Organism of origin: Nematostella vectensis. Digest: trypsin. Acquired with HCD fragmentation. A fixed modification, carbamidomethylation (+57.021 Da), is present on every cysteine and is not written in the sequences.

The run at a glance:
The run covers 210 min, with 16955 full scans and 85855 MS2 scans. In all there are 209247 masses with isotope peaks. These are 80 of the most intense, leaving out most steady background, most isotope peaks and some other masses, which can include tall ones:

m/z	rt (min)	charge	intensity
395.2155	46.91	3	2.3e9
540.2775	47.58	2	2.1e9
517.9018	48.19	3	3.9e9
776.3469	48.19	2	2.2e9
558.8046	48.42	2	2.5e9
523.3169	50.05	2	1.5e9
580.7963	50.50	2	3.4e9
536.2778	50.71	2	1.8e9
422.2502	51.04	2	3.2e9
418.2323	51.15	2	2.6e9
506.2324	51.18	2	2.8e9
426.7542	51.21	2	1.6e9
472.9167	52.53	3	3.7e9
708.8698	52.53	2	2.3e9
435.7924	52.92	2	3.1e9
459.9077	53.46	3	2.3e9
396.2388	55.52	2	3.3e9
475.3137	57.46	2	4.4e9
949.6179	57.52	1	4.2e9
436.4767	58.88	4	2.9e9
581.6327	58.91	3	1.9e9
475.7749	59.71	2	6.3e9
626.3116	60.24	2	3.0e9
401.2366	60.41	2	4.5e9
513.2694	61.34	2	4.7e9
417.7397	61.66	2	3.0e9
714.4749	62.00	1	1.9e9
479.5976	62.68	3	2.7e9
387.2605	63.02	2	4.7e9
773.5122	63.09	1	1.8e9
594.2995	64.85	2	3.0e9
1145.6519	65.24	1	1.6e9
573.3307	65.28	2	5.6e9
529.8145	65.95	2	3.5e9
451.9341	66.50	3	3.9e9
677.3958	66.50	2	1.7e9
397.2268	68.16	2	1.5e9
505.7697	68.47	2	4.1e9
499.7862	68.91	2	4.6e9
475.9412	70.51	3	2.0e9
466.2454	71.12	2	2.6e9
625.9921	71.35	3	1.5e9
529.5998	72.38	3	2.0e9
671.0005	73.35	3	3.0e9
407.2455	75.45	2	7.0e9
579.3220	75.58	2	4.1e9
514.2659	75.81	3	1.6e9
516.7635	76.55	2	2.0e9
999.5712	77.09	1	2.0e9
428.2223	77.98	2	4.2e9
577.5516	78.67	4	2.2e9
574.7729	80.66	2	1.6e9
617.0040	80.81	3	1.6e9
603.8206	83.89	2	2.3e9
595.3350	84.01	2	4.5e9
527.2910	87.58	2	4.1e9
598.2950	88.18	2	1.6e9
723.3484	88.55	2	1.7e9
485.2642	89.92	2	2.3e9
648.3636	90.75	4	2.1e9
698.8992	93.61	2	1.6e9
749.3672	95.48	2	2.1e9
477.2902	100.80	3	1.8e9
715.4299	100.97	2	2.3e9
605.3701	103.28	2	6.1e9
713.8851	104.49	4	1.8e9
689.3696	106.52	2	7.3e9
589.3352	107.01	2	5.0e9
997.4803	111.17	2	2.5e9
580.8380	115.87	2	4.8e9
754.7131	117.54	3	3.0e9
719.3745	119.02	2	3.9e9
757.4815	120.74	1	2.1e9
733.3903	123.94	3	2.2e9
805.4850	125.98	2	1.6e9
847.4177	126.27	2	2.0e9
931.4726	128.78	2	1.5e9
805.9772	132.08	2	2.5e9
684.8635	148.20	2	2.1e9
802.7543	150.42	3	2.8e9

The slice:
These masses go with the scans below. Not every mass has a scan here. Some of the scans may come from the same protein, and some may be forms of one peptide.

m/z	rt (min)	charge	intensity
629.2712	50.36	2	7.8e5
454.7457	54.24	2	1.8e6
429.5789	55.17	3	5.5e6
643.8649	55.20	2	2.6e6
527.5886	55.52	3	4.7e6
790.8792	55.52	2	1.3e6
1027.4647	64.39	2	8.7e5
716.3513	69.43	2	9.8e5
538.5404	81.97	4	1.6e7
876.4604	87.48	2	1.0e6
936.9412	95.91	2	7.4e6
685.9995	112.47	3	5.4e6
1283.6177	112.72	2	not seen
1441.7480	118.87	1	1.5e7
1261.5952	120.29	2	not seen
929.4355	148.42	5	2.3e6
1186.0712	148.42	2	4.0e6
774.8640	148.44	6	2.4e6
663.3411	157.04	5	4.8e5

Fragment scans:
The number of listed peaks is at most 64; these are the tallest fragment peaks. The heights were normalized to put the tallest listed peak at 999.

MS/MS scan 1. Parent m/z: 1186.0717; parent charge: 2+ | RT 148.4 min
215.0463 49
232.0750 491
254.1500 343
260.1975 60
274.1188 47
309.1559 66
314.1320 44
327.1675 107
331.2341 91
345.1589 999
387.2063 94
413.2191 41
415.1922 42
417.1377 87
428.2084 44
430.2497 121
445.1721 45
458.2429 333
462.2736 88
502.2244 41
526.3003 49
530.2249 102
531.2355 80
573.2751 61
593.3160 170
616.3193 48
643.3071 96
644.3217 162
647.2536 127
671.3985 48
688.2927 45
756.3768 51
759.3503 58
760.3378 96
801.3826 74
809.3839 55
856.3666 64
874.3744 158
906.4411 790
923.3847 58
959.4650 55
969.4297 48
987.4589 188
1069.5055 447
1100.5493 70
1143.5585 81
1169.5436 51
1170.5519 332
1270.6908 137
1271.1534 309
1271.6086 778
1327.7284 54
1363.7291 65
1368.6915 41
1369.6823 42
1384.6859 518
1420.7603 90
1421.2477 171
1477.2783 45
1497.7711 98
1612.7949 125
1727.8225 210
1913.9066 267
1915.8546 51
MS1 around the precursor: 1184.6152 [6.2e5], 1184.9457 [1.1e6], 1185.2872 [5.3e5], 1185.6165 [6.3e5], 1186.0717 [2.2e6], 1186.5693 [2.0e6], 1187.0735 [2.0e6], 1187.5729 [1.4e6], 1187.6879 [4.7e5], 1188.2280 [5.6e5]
What it could be:
1. ACLIWDDILTTYPTDMMAIK (99%)
From: Tetratricopeptide repeat protein 38 (NEMVEDRAFT_v1g157950, A7RFK6)
Peak labels: 232.08 [b2+], 260.20 [y2+], 314.13 [int PTD], 331.23 [y3+], 345.16 [b3+], 387.21 [int CLI], 417.14 [int WDD], 430.25 [a4+], 445.17 [int PTDM], 458.24 [b4+], 462.27 [y4+], 530.22 [int IWDD], 593.32 [y5+], 644.32 [b5+], 647.25 [int PTDMMA], 759.35 [b6+], 809.38 [y7+], 856.37 [b7-H2O+], 874.37 [b7+], 906.44 [y8+], 959.47 [a8+], 987.46 [b8+], 1069.51 [y9+], 1100.55 [b9+], 1170.55 [y10+], 1271.61 [y11+], 1384.69 [y12+], 1497.77 [y13+], 1612.79 [y14+], 1727.82 [y15+], 1913.91 [y16+]

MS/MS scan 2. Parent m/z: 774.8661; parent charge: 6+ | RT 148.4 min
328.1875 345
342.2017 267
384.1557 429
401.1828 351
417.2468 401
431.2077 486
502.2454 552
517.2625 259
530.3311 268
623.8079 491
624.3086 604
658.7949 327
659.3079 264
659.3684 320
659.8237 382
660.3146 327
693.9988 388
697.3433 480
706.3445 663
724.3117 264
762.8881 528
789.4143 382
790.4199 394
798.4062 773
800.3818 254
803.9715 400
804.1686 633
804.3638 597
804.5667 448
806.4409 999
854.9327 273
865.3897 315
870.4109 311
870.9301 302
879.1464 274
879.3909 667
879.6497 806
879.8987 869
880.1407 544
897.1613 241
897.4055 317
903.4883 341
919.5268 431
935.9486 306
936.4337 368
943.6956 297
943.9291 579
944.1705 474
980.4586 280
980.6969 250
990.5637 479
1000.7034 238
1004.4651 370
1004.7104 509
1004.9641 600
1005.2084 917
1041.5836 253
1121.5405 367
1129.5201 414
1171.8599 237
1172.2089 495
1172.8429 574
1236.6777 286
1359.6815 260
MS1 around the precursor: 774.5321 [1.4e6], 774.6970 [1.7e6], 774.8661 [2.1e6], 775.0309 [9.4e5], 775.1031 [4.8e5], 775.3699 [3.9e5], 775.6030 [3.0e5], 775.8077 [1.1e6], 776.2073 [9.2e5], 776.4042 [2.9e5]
What it could be:
1. WVDLLPFWAPHVDDHNMIFNDAHMLMCTLGAKDEEMTLK with an M+3 precursor (50%)
2. WVDLLPFWAPHVDDHN[Deamidated]MIFNDAHMLMCTLGAKDEEMTLK with an M+2 precursor (5%)
From: Tetratricopeptide repeat protein 38 (NEMVEDRAFT_v1g157950, A7RFK6), if the peptide is right
Peak labels (first sequence): 401.18 [b3+], 624.31 [y16+++], 659.82 [y12-NH3++], 865.39 [y7+], 870.41 [y15++], 935.95 [y16++], 1004.47 [y17++], 1004.96 [y17++ isotope], 1121.54 [y10+], 1171.86 [y30+++]

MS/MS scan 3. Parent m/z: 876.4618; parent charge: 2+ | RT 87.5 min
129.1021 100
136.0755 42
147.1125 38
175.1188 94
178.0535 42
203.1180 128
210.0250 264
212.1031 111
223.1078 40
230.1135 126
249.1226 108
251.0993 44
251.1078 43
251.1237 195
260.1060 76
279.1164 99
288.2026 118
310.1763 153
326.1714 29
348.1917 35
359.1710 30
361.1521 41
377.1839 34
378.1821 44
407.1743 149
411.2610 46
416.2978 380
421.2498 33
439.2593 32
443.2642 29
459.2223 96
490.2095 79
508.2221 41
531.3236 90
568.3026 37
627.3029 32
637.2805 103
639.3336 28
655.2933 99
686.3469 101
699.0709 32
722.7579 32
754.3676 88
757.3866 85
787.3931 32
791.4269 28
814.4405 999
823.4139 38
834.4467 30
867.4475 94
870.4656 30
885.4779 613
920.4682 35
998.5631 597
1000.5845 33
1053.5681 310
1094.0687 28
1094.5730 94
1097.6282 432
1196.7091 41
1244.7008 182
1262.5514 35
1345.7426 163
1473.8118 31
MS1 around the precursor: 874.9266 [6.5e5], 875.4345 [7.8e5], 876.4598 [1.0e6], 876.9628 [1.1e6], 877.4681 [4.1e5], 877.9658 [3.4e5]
What it could be:
1. FMQTFVLAPGEDIRK (99%)
From: NTF2 domain-containing protein (NEMVEDRAFT_v1g38704, A7RFQ7)
Peak labels: 129.10 [y1-H2O+], 147.11 [y1+], 212.10 [int QT-H2O], 230.11 [int QT], 249.12 [int TF], 251.12 [a2+], 260.11 [int MQ], 279.12 [b2+], 348.19 [int TFV], 359.17 [int QTF-H2O], 361.15 [int MQT], 377.18 [int QTF], 407.17 [b3+], 416.30 [y3+], 490.21 [b4-H2O+], 508.22 [b4+], 531.32 [y4+], 637.28 [b5-H2O+], 655.29 [b5+], 814.44 [y7+], 867.45 [b7+], 885.48 [y8+], 920.47 [b8-H2O+], 998.56 [y9+], 1097.63 [y10+], 1244.70 [y11+], 1345.74 [y12+], 1473.81 [y13+]

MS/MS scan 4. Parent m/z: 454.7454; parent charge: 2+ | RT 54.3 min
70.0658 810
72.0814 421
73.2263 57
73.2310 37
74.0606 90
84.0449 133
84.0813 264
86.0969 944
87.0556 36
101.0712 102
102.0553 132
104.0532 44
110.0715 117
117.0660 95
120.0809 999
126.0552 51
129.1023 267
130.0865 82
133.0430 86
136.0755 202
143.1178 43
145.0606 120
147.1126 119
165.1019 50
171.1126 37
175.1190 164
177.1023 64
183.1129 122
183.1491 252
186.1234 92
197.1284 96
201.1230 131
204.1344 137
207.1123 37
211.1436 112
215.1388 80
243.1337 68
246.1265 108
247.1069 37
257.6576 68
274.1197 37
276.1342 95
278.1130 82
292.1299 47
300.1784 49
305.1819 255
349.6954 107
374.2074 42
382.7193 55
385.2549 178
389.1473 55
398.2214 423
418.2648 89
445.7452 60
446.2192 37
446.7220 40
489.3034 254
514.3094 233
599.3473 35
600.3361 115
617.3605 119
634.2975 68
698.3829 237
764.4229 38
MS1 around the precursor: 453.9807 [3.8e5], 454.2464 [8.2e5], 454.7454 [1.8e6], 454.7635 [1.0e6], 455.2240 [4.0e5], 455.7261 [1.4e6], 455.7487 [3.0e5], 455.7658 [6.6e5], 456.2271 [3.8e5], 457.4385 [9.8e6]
What it could be:
1. SGFQAITGK (99%)
From: Eukaryotic translation initiation factor 2 subunit 2 (NEMVEDRAFT_v1g229337, A7S3Z5)
Peak labels: 74.06 [T immonium], 84.04 [Q-NH3 immonium], 84.08 [K-NH3 immonium], 86.10 [L/I immonium], 101.07 [Q immonium], 117.07 [a2+], 120.08 [F immonium], 129.10 [y1-H2O+], 130.09 [y1-NH3+], 145.06 [b2+], 147.11 [y1+], 186.12 [y2-H2O+], 201.12 [y4-NH3++], 204.13 [y2+], 274.12 [b3-H2O+], 292.13 [b3+], 300.18 [y6-H2O++], 305.18 [y3+], 374.21 [y7-NH3++], 382.72 [y7++], 418.26 [y4+], 489.30 [y5+], 599.35 [y6-H2O+], 600.34 [y6-NH3+], 617.36 [y6+], 764.42 [y7+]

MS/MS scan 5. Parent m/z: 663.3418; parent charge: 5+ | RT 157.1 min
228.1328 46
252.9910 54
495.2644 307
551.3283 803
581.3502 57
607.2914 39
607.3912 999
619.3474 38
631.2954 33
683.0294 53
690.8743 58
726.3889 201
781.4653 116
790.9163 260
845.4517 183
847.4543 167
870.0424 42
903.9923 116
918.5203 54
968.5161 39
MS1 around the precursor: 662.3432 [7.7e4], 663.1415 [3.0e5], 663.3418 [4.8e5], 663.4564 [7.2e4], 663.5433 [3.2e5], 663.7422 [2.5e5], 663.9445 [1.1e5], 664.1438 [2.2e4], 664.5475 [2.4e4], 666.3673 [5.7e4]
What it could be:
1. GNYTEQDASALVQQILEAADYLHSLGIVHR with an M+1 precursor (85%)
From: Protein kinase domain-containing protein (NEMVEDRAFT_v1g120257, A7SJ85)
Peak labels: 581.35 [y5+], 690.87 [y12++], 726.39 [y13++], 781.47 [y7+], 790.92 [y14++], 847.45 [y15++], 903.99 [y16++], 918.52 [y8+]

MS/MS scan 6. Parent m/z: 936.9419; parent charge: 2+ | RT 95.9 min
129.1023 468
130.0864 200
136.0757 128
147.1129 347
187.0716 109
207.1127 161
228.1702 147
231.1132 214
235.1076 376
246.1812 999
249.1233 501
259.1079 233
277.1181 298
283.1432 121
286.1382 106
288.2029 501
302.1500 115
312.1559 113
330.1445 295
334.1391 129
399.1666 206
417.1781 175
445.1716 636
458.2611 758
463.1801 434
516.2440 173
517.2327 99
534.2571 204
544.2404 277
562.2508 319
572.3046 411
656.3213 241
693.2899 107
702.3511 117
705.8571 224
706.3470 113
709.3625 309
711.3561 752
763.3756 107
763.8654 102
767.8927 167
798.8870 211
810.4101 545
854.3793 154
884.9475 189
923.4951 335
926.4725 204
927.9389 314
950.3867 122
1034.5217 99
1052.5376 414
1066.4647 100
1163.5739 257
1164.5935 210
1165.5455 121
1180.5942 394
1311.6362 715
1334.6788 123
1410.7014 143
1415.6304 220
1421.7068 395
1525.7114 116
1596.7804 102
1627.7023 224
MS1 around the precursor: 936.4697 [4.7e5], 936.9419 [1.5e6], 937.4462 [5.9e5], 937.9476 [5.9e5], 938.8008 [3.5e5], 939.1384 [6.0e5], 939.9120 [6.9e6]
What it could be:
1. EFADVMQEITHNPDVK (99%)
From: enoyl-CoA hydratase (NEMVEDRAFT_v1g189124, A7SF39)
Peak labels: 129.10 [y1-H2O+], 130.09 [y1-NH3+], 147.11 [y1+], 187.07 [int AD], 228.17 [y2-H2O+], 246.18 [y2+], 249.12 [a2+], 259.11 [b2-H2O+], 277.12 [b2+], 286.14 [int ADV], 312.16 [int PDV], 330.14 [b3-H2O+], 334.14 [int FAD], 417.18 [int ADVM], 445.17 [b4-H2O+], 458.26 [y4+], 463.18 [b4+], 534.26 [a5+], 544.24 [b5-H2O+], 562.25 [b5+], 572.30 [y5+], 656.32 [y11++], 693.29 [b6+], 705.86 [y12++], 709.36 [y6+], 763.38 [y13++], 798.89 [y14++], 810.41 [y7+], 923.50 [y8+], 927.94 [parent-H2O++], 950.39 [b8+], 1034.52 [y9-H2O+], 1052.54 [y9+], 1163.57 [y10-NH3+], 1180.59 [y10+], 1311.64 [y11+], 1410.70 [y12+], 1415.63 [b12+], 1596.78 [y14+], 1627.70 [b14+]

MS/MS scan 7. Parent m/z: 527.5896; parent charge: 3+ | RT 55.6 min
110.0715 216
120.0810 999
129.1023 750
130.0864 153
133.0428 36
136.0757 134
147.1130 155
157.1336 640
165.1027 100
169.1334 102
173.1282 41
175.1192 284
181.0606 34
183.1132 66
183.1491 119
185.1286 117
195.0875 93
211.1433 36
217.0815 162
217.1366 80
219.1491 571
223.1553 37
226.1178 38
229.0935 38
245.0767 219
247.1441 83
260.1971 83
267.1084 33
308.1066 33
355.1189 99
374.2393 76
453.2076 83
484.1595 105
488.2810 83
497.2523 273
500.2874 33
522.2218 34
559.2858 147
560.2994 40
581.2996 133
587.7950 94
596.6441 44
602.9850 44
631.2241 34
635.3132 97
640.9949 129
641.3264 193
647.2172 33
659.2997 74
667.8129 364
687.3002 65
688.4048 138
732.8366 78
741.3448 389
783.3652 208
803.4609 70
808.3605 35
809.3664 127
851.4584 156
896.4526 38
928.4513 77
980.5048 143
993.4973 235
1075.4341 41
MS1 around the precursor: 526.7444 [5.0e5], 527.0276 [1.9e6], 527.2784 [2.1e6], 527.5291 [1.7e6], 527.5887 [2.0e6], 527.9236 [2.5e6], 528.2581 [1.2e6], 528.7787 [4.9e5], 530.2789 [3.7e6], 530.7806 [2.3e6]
What it could be:
1. VFCGHEYTVNNLK (99%)
From: hydroxyacylglutathione hydrolase (NEMVEDRAFT_v1g84777, A7RKI7)
Peak labels: 110.07 [H immonium], 120.08 [F immonium], 129.10 [y1-H2O+], 130.09 [y1-NH3+], 133.04 [C(cam) immonium], 136.08 [Y immonium], 147.11 [y1+], 195.09 [int GH], 219.15 [a2+], 229.09 [int NN], 247.14 [b2+], 260.20 [y2+], 267.11 [int HE], 308.11 [int FC], 355.12 [int CGH], 374.24 [y3+], 484.16 [int CGHE], 488.28 [y4+], 559.29 [y9++], 587.80 [y10++], 659.30 [y11-NH3++], 667.81 [y11++], 688.40 [y6+], 732.84 [y12-NH3++], 741.34 [y12++], 851.46 [y7+], 980.50 [y8+]

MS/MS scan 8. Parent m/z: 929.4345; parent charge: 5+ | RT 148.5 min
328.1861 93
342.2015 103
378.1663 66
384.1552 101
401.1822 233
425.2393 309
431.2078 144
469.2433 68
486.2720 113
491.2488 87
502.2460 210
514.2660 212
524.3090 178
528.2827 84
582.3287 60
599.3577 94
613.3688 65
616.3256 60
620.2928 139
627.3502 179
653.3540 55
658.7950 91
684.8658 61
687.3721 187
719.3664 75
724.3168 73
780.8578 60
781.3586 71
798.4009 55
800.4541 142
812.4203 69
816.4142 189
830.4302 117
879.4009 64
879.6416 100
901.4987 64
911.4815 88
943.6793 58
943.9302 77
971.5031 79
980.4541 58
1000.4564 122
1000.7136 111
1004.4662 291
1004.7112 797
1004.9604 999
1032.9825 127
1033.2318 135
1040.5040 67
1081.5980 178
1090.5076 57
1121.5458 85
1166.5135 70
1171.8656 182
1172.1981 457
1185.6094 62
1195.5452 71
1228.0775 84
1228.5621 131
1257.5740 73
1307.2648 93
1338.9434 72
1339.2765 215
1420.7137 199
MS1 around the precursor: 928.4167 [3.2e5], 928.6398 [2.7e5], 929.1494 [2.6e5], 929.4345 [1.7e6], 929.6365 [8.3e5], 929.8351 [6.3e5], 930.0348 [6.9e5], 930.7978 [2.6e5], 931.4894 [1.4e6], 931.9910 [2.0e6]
What it could be:
1. WVDLLPFWAPHVDDHNMIFN[Deamidated]DAHMLMCTLGAKDEEMTLK with an M+1 precursor (30%)
2. WVDLLPFWAPHVDDHN[Deamidated]MIFNDAHMLMCTLGAKDEEMTLK with an M+1 precursor (15%)
3. WVDLLPFWAPHVDDHNMIFNDAHMLMCTLGAKDEEMTLK with an M+2 precursor (15%)
From: Tetratricopeptide repeat protein 38 (NEMVEDRAFT_v1g157950, A7RFK6), if the peptide is right
Peak labels (first sequence): 401.18 [b3+], 486.27 [a4+], 514.27 [b4+], 599.36 [a5+], 627.35 [b5+], 1004.47 [y17++], 1004.96 [y17++ isotope], 1121.55 [y10+], 1172.20 [y30+++], 1228.56 [y21++], 1339.28 [y34+++]

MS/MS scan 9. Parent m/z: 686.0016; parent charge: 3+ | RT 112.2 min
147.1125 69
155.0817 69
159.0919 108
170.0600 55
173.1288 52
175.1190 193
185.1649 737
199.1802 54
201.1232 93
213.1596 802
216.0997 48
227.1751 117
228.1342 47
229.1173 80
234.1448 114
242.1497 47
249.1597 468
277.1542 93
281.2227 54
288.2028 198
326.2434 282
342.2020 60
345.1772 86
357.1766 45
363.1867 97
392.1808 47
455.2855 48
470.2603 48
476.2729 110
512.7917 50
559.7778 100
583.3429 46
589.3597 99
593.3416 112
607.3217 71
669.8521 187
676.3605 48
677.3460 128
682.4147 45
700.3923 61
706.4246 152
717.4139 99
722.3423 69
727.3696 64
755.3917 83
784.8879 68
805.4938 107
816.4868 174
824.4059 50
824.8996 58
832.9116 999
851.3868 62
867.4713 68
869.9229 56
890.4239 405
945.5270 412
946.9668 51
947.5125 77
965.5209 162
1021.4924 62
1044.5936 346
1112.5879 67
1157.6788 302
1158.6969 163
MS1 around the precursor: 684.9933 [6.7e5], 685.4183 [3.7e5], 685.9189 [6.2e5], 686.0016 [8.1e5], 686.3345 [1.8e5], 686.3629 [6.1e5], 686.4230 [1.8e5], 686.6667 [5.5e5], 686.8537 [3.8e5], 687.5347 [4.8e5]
What it could be:
1. YIDPNDWERPFTFTVR (90%)
From: Kinetochore protein SPC25 (NEMVEDRAFT_v1g236726, A7RXM6)
Peak labels: 159.09 [W immonium], 175.12 [y1+], 249.16 [a2+], 277.15 [b2+], 392.18 [b3+], 669.85 [y10++], 727.37 [y11++], 824.41 [y13-NH3++], 832.91 [y13++], 867.47 [y7+], 890.42 [y14++], 946.97 [y15++]

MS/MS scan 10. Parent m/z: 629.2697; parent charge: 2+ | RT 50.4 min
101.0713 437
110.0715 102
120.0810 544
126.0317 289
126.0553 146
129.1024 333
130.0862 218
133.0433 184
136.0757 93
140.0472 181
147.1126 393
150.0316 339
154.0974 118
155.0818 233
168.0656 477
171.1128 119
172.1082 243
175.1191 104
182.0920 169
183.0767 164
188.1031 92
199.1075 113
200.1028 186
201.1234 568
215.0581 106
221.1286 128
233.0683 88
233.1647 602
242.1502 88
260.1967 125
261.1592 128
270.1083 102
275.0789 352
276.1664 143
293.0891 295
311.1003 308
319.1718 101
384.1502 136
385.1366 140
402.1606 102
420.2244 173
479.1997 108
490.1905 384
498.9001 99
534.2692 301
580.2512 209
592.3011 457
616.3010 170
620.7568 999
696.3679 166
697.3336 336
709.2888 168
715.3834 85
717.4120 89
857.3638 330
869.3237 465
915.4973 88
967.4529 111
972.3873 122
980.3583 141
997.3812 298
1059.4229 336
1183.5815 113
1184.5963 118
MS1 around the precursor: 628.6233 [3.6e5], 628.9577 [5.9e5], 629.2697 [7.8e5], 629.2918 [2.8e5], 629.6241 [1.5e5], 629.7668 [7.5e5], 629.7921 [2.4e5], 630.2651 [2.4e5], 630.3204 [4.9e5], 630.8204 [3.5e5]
What it could be:
1. FLQCETCGSR (99%)
From: Eukaryotic translation initiation factor 2 subunit 2 (NEMVEDRAFT_v1g229337, A7S3Z5)
Peak labels: 101.07 [Q immonium], 120.08 [F immonium], 133.04 [C(cam) immonium], 175.12 [y1+], 233.16 [a2+], 261.16 [b2+], 319.17 [y3+], 479.20 [y4+], 490.19 [y8-H2O++], 580.25 [y5+], 620.76 [parent-NH3++], 709.29 [y6+], 869.32 [y7+], 980.36 [y8-NH3+], 997.38 [y8+]

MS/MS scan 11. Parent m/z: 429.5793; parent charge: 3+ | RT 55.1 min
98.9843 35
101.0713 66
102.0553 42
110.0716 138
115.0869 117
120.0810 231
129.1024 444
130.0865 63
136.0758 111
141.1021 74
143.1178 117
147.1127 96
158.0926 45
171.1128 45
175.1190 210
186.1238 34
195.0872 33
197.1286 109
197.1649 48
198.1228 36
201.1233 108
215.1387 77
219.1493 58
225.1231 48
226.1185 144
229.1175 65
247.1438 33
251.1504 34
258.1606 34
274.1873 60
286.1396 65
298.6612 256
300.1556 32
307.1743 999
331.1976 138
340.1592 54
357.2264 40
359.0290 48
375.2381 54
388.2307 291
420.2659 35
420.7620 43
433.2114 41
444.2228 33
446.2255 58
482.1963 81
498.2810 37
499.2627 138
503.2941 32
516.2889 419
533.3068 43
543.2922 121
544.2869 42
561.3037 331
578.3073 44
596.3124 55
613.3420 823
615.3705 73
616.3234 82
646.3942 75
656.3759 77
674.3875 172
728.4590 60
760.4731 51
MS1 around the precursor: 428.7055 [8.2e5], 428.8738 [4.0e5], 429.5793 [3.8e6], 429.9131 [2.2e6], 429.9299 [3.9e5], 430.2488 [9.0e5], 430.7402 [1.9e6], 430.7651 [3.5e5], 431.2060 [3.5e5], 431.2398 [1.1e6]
What it could be:
1. KFVEGLPQNVR (99%)
From: Large ribosomal subunit protein bL12m (NEMVEDRAFT_v1g123898, A7SMP9)
Peak labels: 101.07 [Q immonium], 102.06 [E immonium], 120.08 [F immonium], 143.12 [int GL-CO], 158.09 [y1-NH3+], 171.11 [int GL], 175.12 [y1+], 198.12 [int PQ-CO], 201.12 [int VE-CO], 219.15 [int FV-CO], 226.12 [int PQ], 229.12 [int VE], 247.14 [int FV], 258.16 [b2-H2O+], 274.19 [y2+], 286.14 [int VEG], 298.66 [y5-NH3++], 300.16 [int EGL], 307.17 [y5++], 340.16 [int PQN], 357.23 [b3-H2O+], 375.24 [b3+], 388.23 [y3+], 433.21 [int FVEG], 498.28 [y4-H2O+], 499.26 [y4-NH3+], 516.29 [y4+], 533.31 [a5+], 543.29 [b5-H2O+], 561.30 [b5+], 596.31 [y5-NH3+], 613.34 [y5+], 646.39 [a6+], 656.38 [b6-H2O+], 674.39 [b6+]

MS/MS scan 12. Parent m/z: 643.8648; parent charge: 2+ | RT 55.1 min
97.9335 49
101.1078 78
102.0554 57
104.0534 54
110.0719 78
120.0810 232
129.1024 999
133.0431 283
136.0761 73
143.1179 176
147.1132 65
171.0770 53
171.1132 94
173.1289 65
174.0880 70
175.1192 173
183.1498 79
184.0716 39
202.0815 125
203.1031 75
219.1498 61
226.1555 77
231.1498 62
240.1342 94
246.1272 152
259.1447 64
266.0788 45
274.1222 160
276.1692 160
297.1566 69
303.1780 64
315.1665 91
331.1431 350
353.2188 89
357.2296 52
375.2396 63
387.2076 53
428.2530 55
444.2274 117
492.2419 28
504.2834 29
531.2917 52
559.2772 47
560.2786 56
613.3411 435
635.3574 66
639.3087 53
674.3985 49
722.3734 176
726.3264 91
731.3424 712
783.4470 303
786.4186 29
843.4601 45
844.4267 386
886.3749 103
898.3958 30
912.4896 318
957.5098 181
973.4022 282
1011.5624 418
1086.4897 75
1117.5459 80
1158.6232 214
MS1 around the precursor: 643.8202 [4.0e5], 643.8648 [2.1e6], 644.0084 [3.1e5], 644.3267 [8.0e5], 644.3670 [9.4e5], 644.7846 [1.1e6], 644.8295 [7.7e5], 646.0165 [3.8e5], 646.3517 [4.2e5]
Same neutral mass as scan 11, at another charge and at about the same time. Recurring here: that scan's b3+, y1+ and y5+.
What it could be:
1. KFVEGLPQNVR (99%)
From: Large ribosomal subunit protein bL12m (NEMVEDRAFT_v1g123898, A7SMP9)
Peak labels: 101.11 [a1+], 102.06 [E immonium], 120.08 [F immonium], 175.12 [y1+], 259.14 [b2-NH3+], 276.17 [b2+], 357.23 [b3-H2O+], 375.24 [b3+], 504.28 [b4+], 613.34 [y5+], 635.36 [parent-NH3++], 783.45 [y7+], 912.49 [y8+], 1011.56 [y9+], 1158.62 [y10+]
Likely also present: AVCLIGNQEQR (2+, m/z 644.33): 171.11 [b2+], 303.18 [y2+], 331.14 [b3+], 444.23 [b4+], 560.28 [y4+], 731.34 [y6+], 844.43 [y7+], 957.51 [y8+], 1117.55 [y9+]

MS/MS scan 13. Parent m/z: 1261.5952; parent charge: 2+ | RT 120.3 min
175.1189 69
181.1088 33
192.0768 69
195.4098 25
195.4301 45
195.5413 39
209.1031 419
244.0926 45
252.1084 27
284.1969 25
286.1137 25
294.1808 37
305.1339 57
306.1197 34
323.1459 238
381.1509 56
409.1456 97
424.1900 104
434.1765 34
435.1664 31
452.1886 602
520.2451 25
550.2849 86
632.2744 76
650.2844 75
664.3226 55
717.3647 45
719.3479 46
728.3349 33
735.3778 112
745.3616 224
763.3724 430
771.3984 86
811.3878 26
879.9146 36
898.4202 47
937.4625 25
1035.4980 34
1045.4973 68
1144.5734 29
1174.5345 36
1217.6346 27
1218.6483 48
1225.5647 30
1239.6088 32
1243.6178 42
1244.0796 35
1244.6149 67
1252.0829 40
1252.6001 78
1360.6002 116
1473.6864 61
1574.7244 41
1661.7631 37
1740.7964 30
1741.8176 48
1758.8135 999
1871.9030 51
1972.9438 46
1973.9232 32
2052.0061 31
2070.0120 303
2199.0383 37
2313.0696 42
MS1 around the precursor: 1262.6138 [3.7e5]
What it could be:
1. AHNEPTIPSTIGEEFSFNPFMR with an M+1 precursor (99%)
From: hydroxyacylglutathione hydrolase (NEMVEDRAFT_v1g84777, A7RKI7)
Peak labels: 175.12 [y1+], 181.11 [a2+], 209.10 [b2+], 244.09 [int NE], 252.11 [int HN], 305.13 [b3-H2O+], 306.12 [b3-NH3+], 323.15 [b3+], 381.15 [int HNE], 424.19 [a4+], 434.18 [b4-H2O+], 435.17 [b4-NH3+], 452.19 [b4+], 550.28 [y4+], 632.27 [b6-H2O+], 650.28 [b6+], 664.32 [y5+], 728.33 [y12-H2O++], 735.38 [a7+], 745.36 [b7-H2O+], 763.37 [b7+], 811.39 [y6+], 879.91 [y15++], 898.42 [y7+], 1035.50 [y18++], 1045.50 [y8+], 1144.57 [b11-NH3+], 1174.53 [y9+], 1225.56 [y21++], 1252.08 [parent-H2O++], 1252.60 [parent-NH3++], 1360.60 [y11+], 1473.69 [y12+], 1574.72 [y13+], 1661.76 [y14+], 1740.80 [y15-H2O+], 1741.82 [y15-NH3+], 1758.81 [y15+], 1871.90 [y16+], 1972.94 [y17+], 2052.01 [y18-H2O+], 2070.01 [y18+], 2199.04 [y19+], 2313.07 [y20+]

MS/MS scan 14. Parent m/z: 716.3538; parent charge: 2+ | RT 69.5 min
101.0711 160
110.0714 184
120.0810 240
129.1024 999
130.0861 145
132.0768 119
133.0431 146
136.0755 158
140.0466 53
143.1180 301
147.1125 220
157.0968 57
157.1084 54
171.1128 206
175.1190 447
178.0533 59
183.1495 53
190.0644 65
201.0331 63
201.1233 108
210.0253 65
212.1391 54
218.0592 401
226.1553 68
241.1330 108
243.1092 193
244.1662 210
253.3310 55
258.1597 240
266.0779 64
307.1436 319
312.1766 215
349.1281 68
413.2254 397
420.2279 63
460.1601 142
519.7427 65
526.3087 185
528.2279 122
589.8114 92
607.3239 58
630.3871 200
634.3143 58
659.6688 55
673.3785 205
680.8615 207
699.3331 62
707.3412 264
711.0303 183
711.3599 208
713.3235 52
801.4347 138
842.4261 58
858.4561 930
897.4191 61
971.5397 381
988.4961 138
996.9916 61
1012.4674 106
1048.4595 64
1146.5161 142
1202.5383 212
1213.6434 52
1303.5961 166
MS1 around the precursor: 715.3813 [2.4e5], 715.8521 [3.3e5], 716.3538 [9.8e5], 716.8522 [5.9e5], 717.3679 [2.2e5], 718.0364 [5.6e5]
What it could be:
1. KTSFANFTDICK (95%)
From: Eukaryotic translation initiation factor 2 subunit 2 (NEMVEDRAFT_v1g229337, A7S3Z5)
Peak labels: 120.08 [F immonium], 129.10 [y1-H2O+], 130.09 [y1-NH3+], 133.04 [C(cam) immonium], 147.11 [y1+], 212.14 [b2-H2O+], 307.14 [y2+], 420.23 [y3+], 707.34 [parent-H2O++], 897.42 [y7+], 1012.47 [b9+], 1202.54 [y10+], 1303.60 [y11+]
Likely also present: GCNQLGQFLTHR (2+, m/z 715.85): 175.12 [y1+], 218.06 [b2+], 312.18 [y2+], 413.23 [y3+], 460.16 [b4+], 526.31 [y4+], 673.38 [y5+], 801.43 [y6+], 858.46 [y7+], 971.54 [y8+], 1213.64 [y10+]

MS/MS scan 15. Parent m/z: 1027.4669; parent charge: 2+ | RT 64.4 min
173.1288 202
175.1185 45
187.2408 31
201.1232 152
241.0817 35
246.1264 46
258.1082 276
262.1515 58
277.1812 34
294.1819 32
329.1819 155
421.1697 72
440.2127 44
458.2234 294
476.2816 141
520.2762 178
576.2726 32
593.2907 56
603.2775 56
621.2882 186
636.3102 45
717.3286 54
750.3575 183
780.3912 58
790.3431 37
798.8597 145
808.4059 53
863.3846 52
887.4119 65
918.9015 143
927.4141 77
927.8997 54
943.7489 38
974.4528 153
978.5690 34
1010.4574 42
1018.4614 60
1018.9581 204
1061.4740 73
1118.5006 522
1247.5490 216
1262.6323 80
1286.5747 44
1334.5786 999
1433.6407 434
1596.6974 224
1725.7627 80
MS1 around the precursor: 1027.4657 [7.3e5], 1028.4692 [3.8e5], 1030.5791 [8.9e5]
What it could be:
1. SLQEYVSEGSSHNCTLSR (99%)
From: Tetratricopeptide repeat protein 38 (NEMVEDRAFT_v1g157950, A7RFK6)
Peak labels: 173.13 [a2+], 175.12 [y1+], 201.12 [b2+], 258.11 [int QE], 262.15 [y2+], 329.18 [b3+], 421.17 [int QEY], 440.21 [b4-H2O+], 458.22 [b4+], 476.28 [y4+], 593.29 [a5+], 603.28 [b5-H2O+], 621.29 [b5+], 636.31 [y5+], 717.33 [y13++], 750.36 [y6+], 790.34 [y14-NH3++], 798.86 [y14++], 863.38 [y15++], 887.41 [y7+], 918.90 [y16-NH3++], 927.41 [y16++], 974.45 [y8+], 1018.46 [parent-H2O++], 1018.96 [parent-NH3++], 1061.47 [y9+], 1118.50 [y10+], 1247.55 [y11+], 1286.57 [b12-H2O+], 1334.58 [y12+], 1433.64 [y13+], 1596.70 [y14+], 1725.76 [y15+]

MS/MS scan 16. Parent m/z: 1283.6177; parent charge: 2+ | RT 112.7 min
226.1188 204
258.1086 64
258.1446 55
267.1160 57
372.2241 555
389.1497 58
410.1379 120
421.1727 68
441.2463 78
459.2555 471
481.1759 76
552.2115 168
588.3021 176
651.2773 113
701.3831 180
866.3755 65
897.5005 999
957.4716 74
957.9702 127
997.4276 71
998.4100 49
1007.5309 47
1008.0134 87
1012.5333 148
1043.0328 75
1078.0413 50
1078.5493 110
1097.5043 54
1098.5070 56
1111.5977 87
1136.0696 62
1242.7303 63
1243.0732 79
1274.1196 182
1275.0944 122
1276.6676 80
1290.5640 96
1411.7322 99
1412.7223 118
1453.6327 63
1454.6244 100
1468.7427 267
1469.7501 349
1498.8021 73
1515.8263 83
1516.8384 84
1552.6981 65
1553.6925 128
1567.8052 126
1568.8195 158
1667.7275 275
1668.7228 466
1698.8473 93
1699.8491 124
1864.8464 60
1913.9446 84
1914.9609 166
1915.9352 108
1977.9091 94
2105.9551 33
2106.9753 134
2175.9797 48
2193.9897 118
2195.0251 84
What it could be:
1. MYDAAVSQMVGHYVDPVLESPQK with an M+2 precursor (99%)
From: Tetratricopeptide repeat protein 38 (NEMVEDRAFT_v1g157950, A7RFK6)
Peak labels: 226.12 [int PQ], 258.11 [int DAA], 258.14 [y2-NH3+], 267.12 [a2+], 372.22 [y3+], 410.14 [b3+], 421.17 [int YDAA], 441.25 [y4-H2O+], 459.26 [y4+], 481.18 [b4+], 552.21 [b5+], 588.30 [y5+], 651.28 [b6+], 701.38 [y6+], 866.38 [b8+], 897.50 [y8+], 957.47 [y17++], 957.97 [y17++ isotope], 997.43 [b9+], 1012.53 [y9+], 1078.04 [y20++], 1078.55 [y20++ isotope], 1111.60 [y10+], 1274.12 [parent-NH3++], 1290.56 [b12+], 1411.73 [y12+], 1453.63 [b13+], 1454.62 [b13+ isotope], 1468.74 [y13+], 1469.75 [y13+ isotope], 1552.70 [b14+], 1553.69 [b14+ isotope], 1567.81 [y14+], 1568.82 [y14+ isotope], 1667.73 [b15+], 1668.72 [b15+ isotope], 1698.85 [y15+], 1699.85 [y15+ isotope], 1913.94 [y17+], 1914.96 [y17+ isotope], 2105.96 [b19+], 2106.98 [b19+ isotope], 2175.98 [b20-NH3+]

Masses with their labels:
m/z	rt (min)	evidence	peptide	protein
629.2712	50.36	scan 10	FLQCETCGSR	Eukaryotic translation initiation factor 2 subunit 2 (A7S3Z5)
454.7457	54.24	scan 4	SGFQAITGK	Eukaryotic translation initiation factor 2 subunit 2 (A7S3Z5)
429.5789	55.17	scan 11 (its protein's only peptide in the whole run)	KFVEGLPQNVR	Large ribosomal subunit protein bL12m (A7SMP9) (rests on one peptide)
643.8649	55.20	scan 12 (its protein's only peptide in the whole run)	KFVEGLPQNVR	Large ribosomal subunit protein bL12m (A7SMP9) (rests on one peptide)
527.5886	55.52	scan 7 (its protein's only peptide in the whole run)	VFCGHEYTVNNLK	hydroxyacylglutathione hydrolase (A7RKI7) (rests on one peptide)
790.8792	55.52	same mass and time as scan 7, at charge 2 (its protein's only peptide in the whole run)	VFCGHEYTVNNLK	hydroxyacylglutathione hydrolase (A7RKI7) (rests on one peptide)
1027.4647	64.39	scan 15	SLQEYVSEGSSHNCTLSR	Tetratricopeptide repeat protein 38 (A7RFK6)
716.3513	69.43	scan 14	KTSFANFTDICK	Eukaryotic translation initiation factor 2 subunit 2 (A7S3Z5)
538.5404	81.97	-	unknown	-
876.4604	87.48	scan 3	FMQTFVLAPGEDIRK	NTF2 domain-containing protein (A7RFQ7)
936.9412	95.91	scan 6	EFADVMQEITHNPDVK	enoyl-CoA hydratase (A7SF39)
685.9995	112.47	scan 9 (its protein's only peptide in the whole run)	YIDPNDWERPFTFTVR	Kinetochore protein SPC25 (A7RXM6) (rests on one peptide)
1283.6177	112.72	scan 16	MYDAAVSQMVGHYVDPVLESPQK with an M+2 precursor	Tetratricopeptide repeat protein 38 (A7RFK6)
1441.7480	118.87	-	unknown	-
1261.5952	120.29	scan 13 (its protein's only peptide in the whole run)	AHNEPTIPSTIGEEFSFNPFMR with an M+1 precursor	hydroxyacylglutathione hydrolase (A7RKI7) (rests on one peptide)
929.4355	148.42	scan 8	WVDLLPFWAPHVDDHNMIFN[Deamidated]DAHMLMCTLGAKDEEMTLK with an M+1 precursor (only a guess)	Tetratricopeptide repeat protein 38 (A7RFK6), if the peptide is right
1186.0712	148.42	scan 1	ACLIWDDILTTYPTDMMAIK	Tetratricopeptide repeat protein 38 (A7RFK6)
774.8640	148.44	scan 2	WVDLLPFWAPHVDDHNMIFNDAHMLMCTLGAKDEEMTLK with an M+3 precursor (uncertain)	Tetratricopeptide repeat protein 38 (A7RFK6), if the peptide is right
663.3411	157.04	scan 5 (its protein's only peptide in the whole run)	GNYTEQDASALVQQILEAADYLHSLGIVHR with an M+1 precursor	Protein kinase domain-containing protein (A7SJ85) (rests on one peptide)

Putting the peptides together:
- Scans 1, 15 and 16: 3 peptides of Tetratricopeptide repeat protein 38 (NEMVEDRAFT_v1g157950, A7RFK6). These scans cover residues 31-53, 123-142 and 351-368 of its 463 residues. Scans 2 and 8 may belong here too.
- Scans 4, 10 and 14: 3 peptides of Eukaryotic translation initiation factor 2 subunit 2 (NEMVEDRAFT_v1g229337, A7S3Z5). These scans cover residues 104-115, 187-196 and 204-212 of its 221 residues.
- Scans 7 and 13: 2 peptides of hydroxyacylglutathione hydrolase (NEMVEDRAFT_v1g84777, A7RKI7). These scans cover residues 168-180 and 204-225 of its 256 residues.